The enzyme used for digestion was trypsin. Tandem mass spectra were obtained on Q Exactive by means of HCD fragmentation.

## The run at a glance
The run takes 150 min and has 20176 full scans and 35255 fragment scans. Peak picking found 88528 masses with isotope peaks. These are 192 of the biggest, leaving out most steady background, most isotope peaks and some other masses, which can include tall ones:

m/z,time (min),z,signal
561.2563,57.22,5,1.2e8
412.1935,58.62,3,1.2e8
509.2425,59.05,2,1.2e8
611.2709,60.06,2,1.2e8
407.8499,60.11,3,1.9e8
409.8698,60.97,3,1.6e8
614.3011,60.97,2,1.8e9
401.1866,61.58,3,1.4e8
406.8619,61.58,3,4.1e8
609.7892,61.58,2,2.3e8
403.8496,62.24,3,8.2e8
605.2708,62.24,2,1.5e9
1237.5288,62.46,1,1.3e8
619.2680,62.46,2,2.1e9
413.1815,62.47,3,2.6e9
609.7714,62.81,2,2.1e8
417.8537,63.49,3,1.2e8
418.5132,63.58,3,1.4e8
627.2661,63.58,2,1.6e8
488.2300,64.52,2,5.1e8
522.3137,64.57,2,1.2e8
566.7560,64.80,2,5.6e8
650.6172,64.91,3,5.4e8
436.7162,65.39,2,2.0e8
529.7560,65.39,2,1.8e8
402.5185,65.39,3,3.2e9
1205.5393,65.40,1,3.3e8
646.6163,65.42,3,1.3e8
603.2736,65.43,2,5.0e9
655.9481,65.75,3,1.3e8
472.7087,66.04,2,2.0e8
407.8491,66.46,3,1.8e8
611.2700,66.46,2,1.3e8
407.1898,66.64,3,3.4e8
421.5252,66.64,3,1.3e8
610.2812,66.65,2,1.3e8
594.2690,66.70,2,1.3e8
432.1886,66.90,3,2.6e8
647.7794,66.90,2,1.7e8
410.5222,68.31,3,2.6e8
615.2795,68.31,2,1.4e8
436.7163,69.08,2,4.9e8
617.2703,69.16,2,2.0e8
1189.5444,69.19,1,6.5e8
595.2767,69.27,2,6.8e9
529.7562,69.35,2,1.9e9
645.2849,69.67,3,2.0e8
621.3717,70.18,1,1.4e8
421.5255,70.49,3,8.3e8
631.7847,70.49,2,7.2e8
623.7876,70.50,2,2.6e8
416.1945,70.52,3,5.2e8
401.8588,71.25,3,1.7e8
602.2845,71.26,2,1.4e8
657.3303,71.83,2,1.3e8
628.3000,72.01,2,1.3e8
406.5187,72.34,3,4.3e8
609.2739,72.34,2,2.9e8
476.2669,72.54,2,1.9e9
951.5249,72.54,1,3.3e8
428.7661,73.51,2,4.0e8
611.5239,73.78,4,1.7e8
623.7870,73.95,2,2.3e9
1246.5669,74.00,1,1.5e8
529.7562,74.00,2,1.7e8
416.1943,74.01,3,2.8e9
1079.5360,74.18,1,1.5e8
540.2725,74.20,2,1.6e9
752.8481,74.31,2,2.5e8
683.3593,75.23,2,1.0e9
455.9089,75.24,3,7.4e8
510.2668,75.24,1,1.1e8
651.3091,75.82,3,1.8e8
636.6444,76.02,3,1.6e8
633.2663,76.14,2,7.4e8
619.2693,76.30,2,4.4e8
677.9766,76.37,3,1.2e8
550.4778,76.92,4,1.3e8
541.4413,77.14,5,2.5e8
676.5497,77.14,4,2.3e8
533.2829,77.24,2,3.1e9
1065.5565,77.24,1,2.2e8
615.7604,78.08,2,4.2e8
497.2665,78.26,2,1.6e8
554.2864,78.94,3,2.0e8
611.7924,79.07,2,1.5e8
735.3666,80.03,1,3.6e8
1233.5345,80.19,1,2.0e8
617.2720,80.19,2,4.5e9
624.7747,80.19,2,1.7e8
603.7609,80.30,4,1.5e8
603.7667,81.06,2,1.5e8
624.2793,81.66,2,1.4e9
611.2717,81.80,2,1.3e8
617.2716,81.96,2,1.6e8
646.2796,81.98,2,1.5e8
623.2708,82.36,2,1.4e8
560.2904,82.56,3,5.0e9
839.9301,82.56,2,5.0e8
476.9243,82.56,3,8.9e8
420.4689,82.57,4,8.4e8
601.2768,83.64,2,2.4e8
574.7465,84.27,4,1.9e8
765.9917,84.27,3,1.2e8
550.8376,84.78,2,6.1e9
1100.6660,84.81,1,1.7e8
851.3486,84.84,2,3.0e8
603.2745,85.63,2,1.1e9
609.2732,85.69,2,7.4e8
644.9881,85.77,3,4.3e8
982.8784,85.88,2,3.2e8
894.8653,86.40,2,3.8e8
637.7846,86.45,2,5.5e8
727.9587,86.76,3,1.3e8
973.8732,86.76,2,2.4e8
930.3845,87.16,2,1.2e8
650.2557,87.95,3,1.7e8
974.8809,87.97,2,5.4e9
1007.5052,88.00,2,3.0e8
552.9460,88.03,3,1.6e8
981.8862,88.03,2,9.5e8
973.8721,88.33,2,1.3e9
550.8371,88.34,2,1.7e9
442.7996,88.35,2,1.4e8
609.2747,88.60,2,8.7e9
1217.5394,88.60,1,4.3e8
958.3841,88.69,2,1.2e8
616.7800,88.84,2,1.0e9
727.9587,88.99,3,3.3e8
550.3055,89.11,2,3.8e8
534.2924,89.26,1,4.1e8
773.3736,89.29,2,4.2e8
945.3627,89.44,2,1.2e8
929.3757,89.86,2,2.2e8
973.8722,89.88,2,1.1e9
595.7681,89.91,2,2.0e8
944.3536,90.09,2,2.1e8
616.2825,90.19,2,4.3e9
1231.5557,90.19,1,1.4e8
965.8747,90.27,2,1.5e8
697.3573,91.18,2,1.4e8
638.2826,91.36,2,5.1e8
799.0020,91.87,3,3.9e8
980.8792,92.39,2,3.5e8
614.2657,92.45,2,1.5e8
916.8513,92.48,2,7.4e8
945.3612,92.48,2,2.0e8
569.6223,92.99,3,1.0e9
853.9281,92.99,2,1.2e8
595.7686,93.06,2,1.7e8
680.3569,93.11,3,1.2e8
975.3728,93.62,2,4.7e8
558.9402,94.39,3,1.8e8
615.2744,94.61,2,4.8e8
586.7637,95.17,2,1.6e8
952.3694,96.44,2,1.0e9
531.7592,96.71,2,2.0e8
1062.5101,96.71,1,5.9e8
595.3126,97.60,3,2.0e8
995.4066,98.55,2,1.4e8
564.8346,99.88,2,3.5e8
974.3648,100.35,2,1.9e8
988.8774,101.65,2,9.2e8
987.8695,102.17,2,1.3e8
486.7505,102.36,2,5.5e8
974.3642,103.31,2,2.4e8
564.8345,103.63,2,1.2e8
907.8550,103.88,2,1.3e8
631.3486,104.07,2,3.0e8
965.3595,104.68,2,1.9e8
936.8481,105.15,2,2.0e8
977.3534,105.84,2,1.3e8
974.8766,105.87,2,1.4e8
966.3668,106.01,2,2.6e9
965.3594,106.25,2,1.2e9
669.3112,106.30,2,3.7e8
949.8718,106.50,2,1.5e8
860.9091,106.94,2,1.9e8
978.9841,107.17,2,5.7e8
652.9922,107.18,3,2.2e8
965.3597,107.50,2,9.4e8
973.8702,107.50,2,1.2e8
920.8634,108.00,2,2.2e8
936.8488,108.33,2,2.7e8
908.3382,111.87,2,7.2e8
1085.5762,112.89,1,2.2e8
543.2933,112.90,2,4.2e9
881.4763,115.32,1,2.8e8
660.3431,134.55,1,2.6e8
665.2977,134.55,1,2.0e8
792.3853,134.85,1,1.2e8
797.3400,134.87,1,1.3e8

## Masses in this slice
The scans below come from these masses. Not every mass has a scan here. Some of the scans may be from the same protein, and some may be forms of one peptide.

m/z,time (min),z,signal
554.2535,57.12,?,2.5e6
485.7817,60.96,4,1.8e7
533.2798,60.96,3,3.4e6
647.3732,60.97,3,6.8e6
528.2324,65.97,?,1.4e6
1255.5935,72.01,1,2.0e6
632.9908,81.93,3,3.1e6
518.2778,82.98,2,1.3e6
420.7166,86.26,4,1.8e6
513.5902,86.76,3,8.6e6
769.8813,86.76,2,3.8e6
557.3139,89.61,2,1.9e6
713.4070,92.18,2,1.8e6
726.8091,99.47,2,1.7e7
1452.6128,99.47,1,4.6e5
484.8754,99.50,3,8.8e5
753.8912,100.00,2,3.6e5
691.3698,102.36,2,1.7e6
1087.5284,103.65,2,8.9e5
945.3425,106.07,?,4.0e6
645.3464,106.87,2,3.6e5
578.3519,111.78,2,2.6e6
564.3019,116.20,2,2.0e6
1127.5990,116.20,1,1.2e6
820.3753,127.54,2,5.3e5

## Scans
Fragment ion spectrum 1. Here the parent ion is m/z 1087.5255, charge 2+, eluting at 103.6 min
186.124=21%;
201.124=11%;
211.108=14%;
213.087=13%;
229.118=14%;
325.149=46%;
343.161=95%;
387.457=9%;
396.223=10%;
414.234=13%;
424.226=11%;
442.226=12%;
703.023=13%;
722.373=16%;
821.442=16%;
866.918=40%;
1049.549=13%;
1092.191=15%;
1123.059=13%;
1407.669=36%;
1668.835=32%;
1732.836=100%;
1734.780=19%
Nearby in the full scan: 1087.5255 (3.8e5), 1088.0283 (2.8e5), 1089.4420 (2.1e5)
Peak annotations: nothing assigned
Assignment: none found

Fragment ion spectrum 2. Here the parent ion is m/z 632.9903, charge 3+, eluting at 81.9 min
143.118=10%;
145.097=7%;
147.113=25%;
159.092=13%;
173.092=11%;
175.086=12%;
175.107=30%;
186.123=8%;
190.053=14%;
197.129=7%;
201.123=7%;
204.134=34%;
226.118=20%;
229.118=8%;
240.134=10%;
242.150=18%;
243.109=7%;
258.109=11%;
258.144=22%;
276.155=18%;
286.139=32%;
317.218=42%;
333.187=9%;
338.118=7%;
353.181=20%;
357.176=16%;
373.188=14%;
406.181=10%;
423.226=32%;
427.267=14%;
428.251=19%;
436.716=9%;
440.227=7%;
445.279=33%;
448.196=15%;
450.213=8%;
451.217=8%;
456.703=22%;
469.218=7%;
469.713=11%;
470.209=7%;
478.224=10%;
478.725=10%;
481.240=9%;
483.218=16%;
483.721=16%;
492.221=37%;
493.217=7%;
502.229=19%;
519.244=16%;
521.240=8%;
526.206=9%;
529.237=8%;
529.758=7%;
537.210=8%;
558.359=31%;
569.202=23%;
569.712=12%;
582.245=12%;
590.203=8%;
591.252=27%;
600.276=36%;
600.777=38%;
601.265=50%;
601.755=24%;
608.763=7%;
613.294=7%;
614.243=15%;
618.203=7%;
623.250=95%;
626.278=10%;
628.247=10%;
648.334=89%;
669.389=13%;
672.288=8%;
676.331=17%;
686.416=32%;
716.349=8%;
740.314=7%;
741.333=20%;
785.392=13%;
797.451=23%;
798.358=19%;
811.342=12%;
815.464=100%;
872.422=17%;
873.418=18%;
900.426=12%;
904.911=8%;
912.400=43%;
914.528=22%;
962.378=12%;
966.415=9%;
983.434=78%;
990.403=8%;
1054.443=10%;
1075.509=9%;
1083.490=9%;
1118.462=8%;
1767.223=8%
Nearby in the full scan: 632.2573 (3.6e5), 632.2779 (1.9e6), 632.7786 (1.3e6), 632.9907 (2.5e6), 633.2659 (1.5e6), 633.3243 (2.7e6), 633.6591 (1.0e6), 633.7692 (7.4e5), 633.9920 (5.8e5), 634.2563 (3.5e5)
Peak annotations: 147.11 [y1]; 204.13 [y2]; 317.22 [y3]; 445.28 [y4]; 558.36 [y5]; 686.42 [y6]; 815.46 [y7]; 914.53 [y8]; 173.09 [b2]; 628.25 [b6]; 741.33 [b7]; 798.36 [b8]; 912.40 [b9]; 456.70 [b9++]; 983.43 [b10]; 492.22 [b10++]; 186.12 [y2-H2O]; 427.27 [y4-H2O]; 428.25 [y4-NH3]; 669.39 [y6-NH3]; 797.45 [y7-H2O]; 450.21 [b5-H2O]; 966.42 [b10-NH3]; 483.22 [b10-H2O++]; 145.10 [a2]; 243.11 [GNA internal]; 357.18 [VEQ internal]; 483.72 [b10-H2O++ isotope]
Assignment: ATSAHC[Carbamidomethyl]IGNAVEQIQLGK
Est. probability: 99%

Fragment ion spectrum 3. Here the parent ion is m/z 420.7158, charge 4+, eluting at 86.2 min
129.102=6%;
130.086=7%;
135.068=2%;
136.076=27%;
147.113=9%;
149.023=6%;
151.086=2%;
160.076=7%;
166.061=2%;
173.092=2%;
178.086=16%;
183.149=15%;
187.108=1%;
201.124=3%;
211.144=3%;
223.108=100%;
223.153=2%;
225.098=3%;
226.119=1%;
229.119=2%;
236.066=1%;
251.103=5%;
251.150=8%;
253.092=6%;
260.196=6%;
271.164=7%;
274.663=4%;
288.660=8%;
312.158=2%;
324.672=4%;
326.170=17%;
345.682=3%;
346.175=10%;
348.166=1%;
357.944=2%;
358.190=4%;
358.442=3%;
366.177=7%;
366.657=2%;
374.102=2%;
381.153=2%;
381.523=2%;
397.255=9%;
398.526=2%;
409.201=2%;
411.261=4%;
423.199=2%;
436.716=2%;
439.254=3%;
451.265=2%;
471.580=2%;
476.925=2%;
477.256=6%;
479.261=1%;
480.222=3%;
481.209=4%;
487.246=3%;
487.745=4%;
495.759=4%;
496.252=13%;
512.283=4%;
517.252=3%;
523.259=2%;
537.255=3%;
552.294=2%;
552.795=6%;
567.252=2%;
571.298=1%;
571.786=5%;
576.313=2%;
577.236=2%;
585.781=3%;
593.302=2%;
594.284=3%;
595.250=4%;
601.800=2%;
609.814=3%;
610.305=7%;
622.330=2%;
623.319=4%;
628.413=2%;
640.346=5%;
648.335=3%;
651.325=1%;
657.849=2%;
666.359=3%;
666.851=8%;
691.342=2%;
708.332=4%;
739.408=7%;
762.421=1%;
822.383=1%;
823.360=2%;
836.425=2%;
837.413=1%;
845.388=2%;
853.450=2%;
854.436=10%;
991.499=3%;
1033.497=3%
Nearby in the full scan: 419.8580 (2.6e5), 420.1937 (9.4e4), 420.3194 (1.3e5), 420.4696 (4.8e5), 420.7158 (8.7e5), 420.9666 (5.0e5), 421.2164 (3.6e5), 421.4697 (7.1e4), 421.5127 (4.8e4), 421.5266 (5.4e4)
Peak annotations: 147.11 [y1]; 260.20 [y2]; 397.26 [y3]; 512.28 [y4]; 640.35 [y5]; 739.41 [y6]; 854.44 [y7]; 991.50 [y8]; 496.25 [y8++]; 552.80 [y9++]; 610.31 [y10++]; 666.85 [y11++]; 477.26 [y12+++]; 358.19 [y12++++]; 251.10 [b2]; 129.10 [y1-H2O]; 130.09 [y1-NH3]; 622.33 [y5-H2O]; 623.32 [y5-NH3]; 312.16 [y5-NH3++]; 836.43 [y7-H2O]; 837.41 [y7-NH3]; 487.25 [y8-H2O++]; 487.75 [y8-NH3++]; 601.80 [y10-NH3++]; 657.85 [y11-H2O++]; 223.11 [a2]; 183.15 [PL-CO internal]; 201.12 [LD-CO internal]; 211.14 [PL internal]; 225.10 [HS[Formyl]-CO internal]; 229.12 [LD internal]; 251.15 [IH internal]; 253.09 [HS[Formyl] internal]; 326.17 [PLD internal]; 366.18 [DIH internal]; 381.15 [QDH internal]; 439.25 [PLDI internal]; 479.26 [LDIH internal]; 480.22 [HS[Formyl]VQ internal]; 576.31 [PLDIH internal]; 691.34 [PLDIHS[Formyl] internal]; 136.08 [immonium Y]; 358.44 [y12++++ isotope]
Assignment: SYPLDIHS[Formyl]VQDHLK
Est. probability: 90%

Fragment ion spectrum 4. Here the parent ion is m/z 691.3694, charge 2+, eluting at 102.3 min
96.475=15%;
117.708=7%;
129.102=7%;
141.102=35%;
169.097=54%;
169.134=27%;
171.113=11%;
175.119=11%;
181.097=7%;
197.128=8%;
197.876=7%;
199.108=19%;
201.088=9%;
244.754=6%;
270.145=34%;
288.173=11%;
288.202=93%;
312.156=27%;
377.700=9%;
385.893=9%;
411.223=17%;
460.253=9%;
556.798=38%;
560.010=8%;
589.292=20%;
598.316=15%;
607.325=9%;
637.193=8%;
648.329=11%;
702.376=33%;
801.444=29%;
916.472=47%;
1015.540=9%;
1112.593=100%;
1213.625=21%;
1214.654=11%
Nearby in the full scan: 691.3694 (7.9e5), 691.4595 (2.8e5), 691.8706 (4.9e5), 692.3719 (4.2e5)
Peak annotations: 175.12 [y1]; 288.20 [y2]; 460.25 [y4]; 589.29 [y5]; 702.38 [y6]; 801.44 [y7]; 916.47 [y8]; 1015.54 [y9]; 1112.59 [y10]; 556.80 [y10++]; 607.33 [y11++]; 169.10 [b2]; 270.15 [b3]; 598.32 [y11-H2O++]; 141.10 [a2]; 169.13 [PV-CO internal]; 171.11 [PT-CO internal]; 181.10 [PT-H2O internal]; 197.13 [PV internal]; 199.11 [PT internal]; 312.16 [PVD internal]; 411.22 [PVDV internal]
Assignment: APTPVDVIEGDIR
Est. probability: 99%

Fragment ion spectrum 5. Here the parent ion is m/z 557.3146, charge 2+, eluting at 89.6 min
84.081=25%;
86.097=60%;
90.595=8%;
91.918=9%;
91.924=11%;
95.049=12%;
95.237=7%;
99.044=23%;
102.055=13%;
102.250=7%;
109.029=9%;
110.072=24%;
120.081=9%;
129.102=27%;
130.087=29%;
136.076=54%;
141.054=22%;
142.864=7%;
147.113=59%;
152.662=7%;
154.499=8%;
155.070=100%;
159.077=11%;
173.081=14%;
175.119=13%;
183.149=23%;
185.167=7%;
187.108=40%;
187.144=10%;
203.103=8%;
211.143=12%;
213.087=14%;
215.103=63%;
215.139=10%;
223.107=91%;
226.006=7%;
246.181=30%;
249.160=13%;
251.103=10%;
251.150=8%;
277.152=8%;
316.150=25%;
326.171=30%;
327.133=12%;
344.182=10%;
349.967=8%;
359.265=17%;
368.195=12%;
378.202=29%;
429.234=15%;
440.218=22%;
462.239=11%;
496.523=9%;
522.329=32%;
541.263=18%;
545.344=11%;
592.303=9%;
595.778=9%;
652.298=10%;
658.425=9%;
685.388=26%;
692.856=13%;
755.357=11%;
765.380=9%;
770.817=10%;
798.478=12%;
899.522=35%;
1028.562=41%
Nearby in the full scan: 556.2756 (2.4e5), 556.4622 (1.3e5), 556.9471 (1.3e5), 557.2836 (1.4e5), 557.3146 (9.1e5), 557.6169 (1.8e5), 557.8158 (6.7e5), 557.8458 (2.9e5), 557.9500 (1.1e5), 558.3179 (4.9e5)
Peak annotations: 147.11 [y1]; 246.18 [y2]; 359.27 [y3]; 522.33 [y4]; 685.39 [y5]; 798.48 [y6]; 899.52 [y7]; 215.10 [b2]; 316.15 [b3]; 429.23 [b4]; 592.30 [b5]; 755.36 [b6]; 129.10 [y1-H2O]; 130.09 [y1-NH3]; 187.11 [a2]; 378.20 [TLY internal]; 440.22 [LYY internal]; 541.26 [TLYY internal]; 84.08 [immonium K-NH3]; 86.10 [immonium L/I]; 136.08 [immonium Y]
Assignment: AE[Methyl]TLYYIVK
Est. probability: 85%

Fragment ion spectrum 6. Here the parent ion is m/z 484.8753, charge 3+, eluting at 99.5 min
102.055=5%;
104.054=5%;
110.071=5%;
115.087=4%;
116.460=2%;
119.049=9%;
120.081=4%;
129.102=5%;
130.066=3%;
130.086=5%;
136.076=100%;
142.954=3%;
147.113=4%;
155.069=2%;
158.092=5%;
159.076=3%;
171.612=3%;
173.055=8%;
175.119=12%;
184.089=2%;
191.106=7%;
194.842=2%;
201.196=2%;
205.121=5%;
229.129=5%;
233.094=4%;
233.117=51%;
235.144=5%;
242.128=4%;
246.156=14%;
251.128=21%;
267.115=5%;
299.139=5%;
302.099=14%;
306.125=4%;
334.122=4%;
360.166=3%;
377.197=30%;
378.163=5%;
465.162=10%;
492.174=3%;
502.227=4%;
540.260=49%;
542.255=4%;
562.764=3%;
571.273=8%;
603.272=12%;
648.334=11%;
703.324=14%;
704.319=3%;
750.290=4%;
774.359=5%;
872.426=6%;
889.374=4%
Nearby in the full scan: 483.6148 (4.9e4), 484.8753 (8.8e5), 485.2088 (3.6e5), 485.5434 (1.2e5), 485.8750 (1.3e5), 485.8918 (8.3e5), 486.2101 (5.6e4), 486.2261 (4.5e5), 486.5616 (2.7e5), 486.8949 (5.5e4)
Peak annotations: 175.12 [y1]; 246.16 [y2]; 377.20 [y3]; 540.26 [y4]; 703.32 [y5]; 774.36 [y6]; 889.37 [y7]; 173.06 [b2]; 302.10 [b3]; 465.16 [b4]; 750.29 [b7]; 158.09 [y1-NH3]; 229.13 [y2-NH3]; 360.17 [y3-NH3]; 378.16 [YVD internal]; 102.06 [immonium E]; 104.05 [immonium M]; 136.08 [immonium Y]
Assignment: N[Deamidated]GEYVDAYYMAR
Est. probability: 98%

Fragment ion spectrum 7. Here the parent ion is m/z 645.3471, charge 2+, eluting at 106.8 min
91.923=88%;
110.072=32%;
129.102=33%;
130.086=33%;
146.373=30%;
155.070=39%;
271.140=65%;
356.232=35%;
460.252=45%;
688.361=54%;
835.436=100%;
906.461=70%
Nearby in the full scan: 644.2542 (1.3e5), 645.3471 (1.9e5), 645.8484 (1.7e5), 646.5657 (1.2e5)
Peak annotations: 460.25 [y4]; 688.36 [y6]; 835.44 [y7]; 906.46 [y8]; 271.14 [b3]; 129.10 [a2]
Assignment: VGNLAFLDVT[Formyl]GR
Est. probability: 35%

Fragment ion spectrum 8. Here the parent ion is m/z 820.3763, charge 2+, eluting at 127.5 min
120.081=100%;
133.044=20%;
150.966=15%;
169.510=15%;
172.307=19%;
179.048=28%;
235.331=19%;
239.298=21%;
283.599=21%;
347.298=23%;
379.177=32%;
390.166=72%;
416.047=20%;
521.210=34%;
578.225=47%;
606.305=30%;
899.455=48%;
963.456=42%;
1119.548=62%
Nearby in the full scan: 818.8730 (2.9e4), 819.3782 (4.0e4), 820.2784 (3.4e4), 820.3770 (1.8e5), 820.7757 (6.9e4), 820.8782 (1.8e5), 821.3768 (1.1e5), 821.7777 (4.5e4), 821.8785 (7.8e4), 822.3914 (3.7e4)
Peak annotations: 379.18 [y3]; 606.31 [y5]; 963.46 [y8]; 1119.55 [y10]; 390.17 [b3]; 521.21 [b4]; 578.23 [b5]; 899.46 [y8-CH4SO]; 120.08 [immonium F]
Assignment: [Formyl]-DVFMGVDELQVGM[Oxidation]R
Est. probability: 40%

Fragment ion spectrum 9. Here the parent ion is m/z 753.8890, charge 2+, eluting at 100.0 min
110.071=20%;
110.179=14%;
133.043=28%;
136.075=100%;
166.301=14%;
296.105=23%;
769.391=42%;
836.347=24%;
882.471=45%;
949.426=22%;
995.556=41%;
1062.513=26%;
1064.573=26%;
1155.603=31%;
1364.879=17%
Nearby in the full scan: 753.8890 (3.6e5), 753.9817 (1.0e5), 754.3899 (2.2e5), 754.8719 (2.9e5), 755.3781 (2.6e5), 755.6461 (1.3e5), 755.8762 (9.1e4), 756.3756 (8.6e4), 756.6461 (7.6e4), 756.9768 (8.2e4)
Peak annotations: 769.39 [b8]; 882.47 [b9]; 995.56 [b10]; 1155.60 [b11]; 133.04 [immonium C(cam)]; 136.08 [immonium Y]
Assignment: RQAGLGGEIIC[Carbamidomethyl]YVA
Est. probability: 90%

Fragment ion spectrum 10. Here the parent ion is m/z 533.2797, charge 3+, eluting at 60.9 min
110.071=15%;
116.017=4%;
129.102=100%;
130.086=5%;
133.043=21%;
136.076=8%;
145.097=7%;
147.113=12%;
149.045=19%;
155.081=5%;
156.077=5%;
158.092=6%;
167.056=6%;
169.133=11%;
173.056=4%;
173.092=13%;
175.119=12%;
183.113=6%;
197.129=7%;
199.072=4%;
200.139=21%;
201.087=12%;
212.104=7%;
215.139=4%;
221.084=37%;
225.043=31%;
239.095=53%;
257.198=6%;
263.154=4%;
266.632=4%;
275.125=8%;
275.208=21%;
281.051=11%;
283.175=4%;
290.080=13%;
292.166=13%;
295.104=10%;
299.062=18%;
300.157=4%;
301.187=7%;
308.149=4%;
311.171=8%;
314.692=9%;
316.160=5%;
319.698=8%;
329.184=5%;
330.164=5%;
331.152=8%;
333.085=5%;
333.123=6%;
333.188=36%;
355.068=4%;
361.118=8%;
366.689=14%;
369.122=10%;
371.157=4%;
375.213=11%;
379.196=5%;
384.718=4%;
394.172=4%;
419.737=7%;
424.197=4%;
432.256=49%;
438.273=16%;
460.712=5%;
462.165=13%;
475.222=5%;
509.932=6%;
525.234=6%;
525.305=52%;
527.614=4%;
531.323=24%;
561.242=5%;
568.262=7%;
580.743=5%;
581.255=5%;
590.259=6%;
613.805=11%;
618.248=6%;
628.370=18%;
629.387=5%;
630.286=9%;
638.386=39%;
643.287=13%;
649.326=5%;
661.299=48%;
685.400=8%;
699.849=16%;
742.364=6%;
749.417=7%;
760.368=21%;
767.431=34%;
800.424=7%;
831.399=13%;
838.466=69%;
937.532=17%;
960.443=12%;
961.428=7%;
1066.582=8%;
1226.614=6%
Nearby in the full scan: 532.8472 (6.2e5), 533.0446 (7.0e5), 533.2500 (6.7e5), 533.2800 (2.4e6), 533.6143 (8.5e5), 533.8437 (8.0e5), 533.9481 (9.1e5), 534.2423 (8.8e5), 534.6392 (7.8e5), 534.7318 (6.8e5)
Peak annotations: nothing assigned
Assignment: unidentified

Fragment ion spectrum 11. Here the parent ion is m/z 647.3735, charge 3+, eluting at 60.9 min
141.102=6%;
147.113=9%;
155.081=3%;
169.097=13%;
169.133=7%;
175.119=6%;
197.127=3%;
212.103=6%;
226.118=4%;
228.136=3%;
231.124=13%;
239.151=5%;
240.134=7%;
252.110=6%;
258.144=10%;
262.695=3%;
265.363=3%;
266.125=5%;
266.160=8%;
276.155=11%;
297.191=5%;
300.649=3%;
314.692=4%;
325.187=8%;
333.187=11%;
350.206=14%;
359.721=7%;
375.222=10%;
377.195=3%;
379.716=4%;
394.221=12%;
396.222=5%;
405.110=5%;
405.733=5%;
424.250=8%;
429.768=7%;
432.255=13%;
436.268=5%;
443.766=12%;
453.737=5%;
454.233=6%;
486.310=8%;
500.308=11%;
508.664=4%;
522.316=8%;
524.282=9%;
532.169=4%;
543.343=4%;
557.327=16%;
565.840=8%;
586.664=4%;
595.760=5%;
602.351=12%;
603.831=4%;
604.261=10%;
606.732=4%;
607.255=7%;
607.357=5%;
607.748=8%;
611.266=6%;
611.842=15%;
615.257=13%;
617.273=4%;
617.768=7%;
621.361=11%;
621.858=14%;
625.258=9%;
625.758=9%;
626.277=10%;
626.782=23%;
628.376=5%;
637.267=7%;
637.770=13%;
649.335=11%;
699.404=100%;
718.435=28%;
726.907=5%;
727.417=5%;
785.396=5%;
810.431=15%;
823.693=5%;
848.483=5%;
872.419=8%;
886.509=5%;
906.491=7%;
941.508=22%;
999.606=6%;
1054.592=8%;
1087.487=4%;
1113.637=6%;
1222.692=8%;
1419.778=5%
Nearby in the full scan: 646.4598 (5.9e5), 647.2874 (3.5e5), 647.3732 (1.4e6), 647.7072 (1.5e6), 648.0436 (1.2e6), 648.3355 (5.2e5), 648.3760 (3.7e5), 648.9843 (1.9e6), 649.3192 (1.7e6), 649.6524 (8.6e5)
Peak annotations: 147.11 [y1]; 276.16 [y2]; 375.22 [y3]; 602.35 [y6]; 699.40 [y7]; 350.21 [y7++]; 941.51 [y9]; 1054.59 [y10]; 1222.69 [y12]; 611.84 [y12++]; 266.16 [b2]; 394.22 [b3]; 522.32 [b4]; 718.44 [b6]; 359.72 [b6++]; 443.77 [b8++]; 999.61 [b9]; 500.31 [b9++]; 557.33 [b10++]; 621.36 [b11++]; 726.91 [b14++]; 258.14 [y2-H2O]; 810.43 [y8-NH3]; 377.20 [b3-NH3]; 141.10 [PA-CO internal]; 155.08 [PG internal]; 169.10 [PA internal]; 169.13 [PV-CO internal]; 197.13 [PV internal]; 212.10 [PGG internal]; 226.12 [QP internal]; 228.14 [LN internal]; 266.13 [HQ internal]; 325.19 [PGGI internal]; 396.22 [PALN internal]; 524.28 [PALNQ internal]; 621.86 [b11++ isotope]
Assignment: KHQKPVPALNQPGGIVEK
Est. probability: 99%

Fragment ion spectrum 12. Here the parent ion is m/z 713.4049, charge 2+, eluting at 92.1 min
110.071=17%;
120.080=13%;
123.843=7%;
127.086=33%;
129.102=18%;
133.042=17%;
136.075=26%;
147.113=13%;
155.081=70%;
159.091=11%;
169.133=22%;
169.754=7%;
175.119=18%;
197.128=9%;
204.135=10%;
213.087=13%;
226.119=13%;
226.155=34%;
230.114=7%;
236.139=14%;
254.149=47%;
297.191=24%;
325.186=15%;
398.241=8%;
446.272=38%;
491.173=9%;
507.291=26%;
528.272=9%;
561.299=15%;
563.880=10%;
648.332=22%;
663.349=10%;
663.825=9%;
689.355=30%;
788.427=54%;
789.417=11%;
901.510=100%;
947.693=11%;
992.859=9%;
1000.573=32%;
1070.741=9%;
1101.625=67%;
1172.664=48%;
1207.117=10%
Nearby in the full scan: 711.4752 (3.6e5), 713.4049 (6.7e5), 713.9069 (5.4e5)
Peak annotations: 689.36 [y6]; 788.43 [y7]; 901.51 [y8]; 1000.57 [y9]; 1101.63 [y10]; 1172.66 [y11]; 155.08 [b2]; 254.15 [b3]; 325.19 [b4]; 236.14 [b3-H2O]; 507.29 [b6-H2O]; 127.09 [a2]; 226.16 [a3]; 297.19 [a4]; 169.13 [PV-CO internal]; 197.13 [PV internal]
Assignment: GPVATVLVREGTLN
Est. probability: 99%

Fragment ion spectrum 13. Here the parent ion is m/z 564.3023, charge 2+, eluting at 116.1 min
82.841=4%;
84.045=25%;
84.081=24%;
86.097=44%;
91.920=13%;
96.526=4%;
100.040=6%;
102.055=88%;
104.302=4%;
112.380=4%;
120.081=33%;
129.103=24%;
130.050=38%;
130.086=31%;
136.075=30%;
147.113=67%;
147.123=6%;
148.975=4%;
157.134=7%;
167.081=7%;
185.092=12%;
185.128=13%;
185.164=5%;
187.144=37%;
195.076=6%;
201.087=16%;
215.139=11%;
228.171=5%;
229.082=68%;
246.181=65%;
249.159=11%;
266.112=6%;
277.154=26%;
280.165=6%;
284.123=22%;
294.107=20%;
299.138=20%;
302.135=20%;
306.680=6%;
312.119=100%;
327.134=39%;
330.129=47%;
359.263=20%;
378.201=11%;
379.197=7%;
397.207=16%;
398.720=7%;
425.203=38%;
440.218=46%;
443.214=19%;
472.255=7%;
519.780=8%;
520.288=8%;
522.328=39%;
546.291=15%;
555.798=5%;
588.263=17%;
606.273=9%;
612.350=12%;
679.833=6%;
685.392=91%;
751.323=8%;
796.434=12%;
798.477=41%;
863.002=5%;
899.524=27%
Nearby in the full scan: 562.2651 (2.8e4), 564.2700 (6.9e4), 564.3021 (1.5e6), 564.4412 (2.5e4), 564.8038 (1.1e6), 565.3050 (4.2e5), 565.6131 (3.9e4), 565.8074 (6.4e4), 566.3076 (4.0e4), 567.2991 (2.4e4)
Against scan 5, this peptide measures about 13.98 Da heavier. Recurring here: scan 5's y1, y2, y3, y4, y5, y6 and y7. Moved by the same mass: scan 5's b2 to 229.08, b3 to 330.13, b4 to 443.21, b5 to 606.27.
Peak annotations: 147.11 [y1]; 246.18 [y2]; 359.26 [y3]; 522.33 [y4]; 685.39 [y5]; 798.48 [y6]; 899.52 [y7]; 100.04 [b1]; 229.08 [b2]; 330.13 [b3]; 443.21 [b4]; 606.27 [b5]; 129.10 [y1-H2O]; 130.09 [y1-NH3]; 228.17 [y2-H2O]; 312.12 [b3-H2O]; 425.20 [b4-H2O]; 588.26 [b5-H2O]; 751.32 [b6-H2O]; 201.09 [a2]; 302.14 [a3]; 187.14 [TL-CO internal]; 215.14 [TL internal]; 249.16 [LY-CO internal]; 277.15 [LY internal]; 299.14 [YY-CO internal]; 327.13 [YY internal]; 378.20 [TLY internal]; 440.22 [LYY internal]; 84.05 [immonium E-H2O]; 84.08 [immonium K-NH3]; 86.10 [immonium L/I]; 102.06 [immonium E]; 136.08 [immonium Y]
Assignment: [Formyl]-AETLYYIVK
Est. probability: 90%

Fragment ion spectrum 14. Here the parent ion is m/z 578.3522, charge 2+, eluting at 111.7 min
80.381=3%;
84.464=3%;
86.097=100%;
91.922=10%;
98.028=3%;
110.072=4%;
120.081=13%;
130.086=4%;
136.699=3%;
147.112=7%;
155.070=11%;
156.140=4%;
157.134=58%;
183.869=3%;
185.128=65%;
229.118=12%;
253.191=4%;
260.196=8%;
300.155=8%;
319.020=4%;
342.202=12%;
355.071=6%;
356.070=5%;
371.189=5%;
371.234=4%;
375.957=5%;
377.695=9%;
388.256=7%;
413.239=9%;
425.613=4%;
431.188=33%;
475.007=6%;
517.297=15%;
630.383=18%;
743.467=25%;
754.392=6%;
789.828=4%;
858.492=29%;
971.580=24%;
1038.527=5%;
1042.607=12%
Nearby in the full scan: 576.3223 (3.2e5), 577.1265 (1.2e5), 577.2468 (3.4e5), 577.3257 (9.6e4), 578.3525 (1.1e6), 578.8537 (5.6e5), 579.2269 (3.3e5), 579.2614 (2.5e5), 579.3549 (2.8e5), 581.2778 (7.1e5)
Peak annotations: 147.11 [y1]; 260.20 [y2]; 388.26 [y3]; 517.30 [y4]; 630.38 [y5]; 743.47 [y6]; 858.49 [y7]; 971.58 [y8]; 1042.61 [y9]; 185.13 [b2]; 413.24 [b4]; 130.09 [y1-NH3]; 157.13 [a2]; 229.12 [LD internal]; 300.16 [ALD internal]; 342.20 [LDL internal]; 371.19 [LEQ internal]; 86.10 [immonium L/I]
Assignment: LALDLLEQIK
Est. probability: 99%

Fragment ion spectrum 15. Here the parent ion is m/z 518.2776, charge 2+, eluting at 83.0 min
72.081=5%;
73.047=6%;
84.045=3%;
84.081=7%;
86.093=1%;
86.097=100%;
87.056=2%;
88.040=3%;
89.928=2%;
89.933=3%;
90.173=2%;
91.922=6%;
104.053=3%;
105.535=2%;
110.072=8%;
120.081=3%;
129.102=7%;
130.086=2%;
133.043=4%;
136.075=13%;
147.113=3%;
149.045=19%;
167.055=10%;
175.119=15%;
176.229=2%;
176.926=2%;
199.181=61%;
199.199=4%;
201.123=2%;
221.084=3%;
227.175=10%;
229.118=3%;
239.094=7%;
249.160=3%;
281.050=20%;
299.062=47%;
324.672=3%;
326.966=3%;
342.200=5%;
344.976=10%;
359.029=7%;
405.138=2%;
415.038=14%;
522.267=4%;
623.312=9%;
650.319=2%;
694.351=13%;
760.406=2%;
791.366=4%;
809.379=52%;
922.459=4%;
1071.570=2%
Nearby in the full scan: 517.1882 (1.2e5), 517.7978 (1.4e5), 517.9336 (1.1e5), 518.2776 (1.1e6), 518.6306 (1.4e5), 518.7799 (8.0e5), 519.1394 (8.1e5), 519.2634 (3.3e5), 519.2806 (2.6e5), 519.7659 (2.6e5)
Peak annotations: 175.12 [y1]; 522.27 [y4]; 623.31 [y5]; 694.35 [y6]; 809.38 [y7]; 922.46 [y8]; 227.18 [b2]; 342.20 [b3]; 791.37 [y7-H2O]; 199.18 [a2]; 201.12 [ID-CO internal]; 229.12 [ID internal]; 84.05 [immonium E-H2O]; 86.10 [immonium L/I]; 88.04 [immonium D]; 120.08 [immonium F]
Assignment: IIDATFAER
Est. probability: 99%

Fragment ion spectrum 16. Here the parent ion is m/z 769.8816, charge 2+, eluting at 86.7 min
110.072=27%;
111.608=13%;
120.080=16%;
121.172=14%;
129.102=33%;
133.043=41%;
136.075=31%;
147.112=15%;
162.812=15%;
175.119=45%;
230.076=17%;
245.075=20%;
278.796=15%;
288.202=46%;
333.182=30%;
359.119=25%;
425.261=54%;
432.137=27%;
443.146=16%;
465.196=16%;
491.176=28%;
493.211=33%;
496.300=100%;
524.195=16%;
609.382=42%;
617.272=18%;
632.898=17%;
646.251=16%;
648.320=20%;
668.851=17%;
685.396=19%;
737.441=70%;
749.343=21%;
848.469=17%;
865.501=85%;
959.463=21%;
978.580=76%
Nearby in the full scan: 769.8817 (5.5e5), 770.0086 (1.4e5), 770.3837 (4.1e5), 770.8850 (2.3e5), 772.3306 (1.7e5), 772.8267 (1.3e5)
Peak annotations: 175.12 [y1]; 288.20 [y2]; 425.26 [y3]; 496.30 [y4]; 609.38 [y5]; 737.44 [y6]; 865.50 [y7]; 978.58 [y8]; 668.85 [y11++]; 432.14 [b4]; 848.47 [y7-NH3]; 617.27 [b11-H2O++]; 230.08 [DN internal]; 245.08 [DE internal]; 359.12 [NDE internal]; 110.07 [immonium H]
Assignment: SDNDELQQIAHLR
Est. probability: 99%

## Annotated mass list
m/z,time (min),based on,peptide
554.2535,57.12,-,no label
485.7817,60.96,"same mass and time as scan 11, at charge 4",KHQKPVPALNQPGGIVEK
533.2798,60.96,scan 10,no label
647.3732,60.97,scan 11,KHQKPVPALNQPGGIVEK
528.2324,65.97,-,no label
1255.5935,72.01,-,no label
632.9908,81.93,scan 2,ATSAHC[Carbamidomethyl]IGNAVEQIQLGK
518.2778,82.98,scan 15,IIDATFAER
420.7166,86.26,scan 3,SYPLDIHS[Formyl]VQDHLK
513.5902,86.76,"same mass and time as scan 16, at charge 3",SDNDELQQIAHLR
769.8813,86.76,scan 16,SDNDELQQIAHLR
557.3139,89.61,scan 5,AE[Methyl]TLYYIVK
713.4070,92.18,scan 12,GPVATVLVREGTLN
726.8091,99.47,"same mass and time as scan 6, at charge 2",N[Deamidated]GEYVDAYYMAR
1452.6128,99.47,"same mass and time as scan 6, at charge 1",N[Deamidated]GEYVDAYYMAR
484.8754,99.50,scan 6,N[Deamidated]GEYVDAYYMAR
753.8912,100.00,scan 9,RQAGLGGEIIC[Carbamidomethyl]YVA
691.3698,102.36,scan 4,APTPVDVIEGDIR
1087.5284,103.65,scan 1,no label
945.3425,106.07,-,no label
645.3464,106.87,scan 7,VGNLAFLDVT[Formyl]GR (only a guess)
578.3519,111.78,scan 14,LALDLLEQIK
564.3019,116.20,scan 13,[Formyl]-AETLYYIVK
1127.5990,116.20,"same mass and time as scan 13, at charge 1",[Formyl]-AETLYYIVK
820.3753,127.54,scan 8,[Formyl]-DVFMGVDELQVGM[Oxidation]R (only a guess)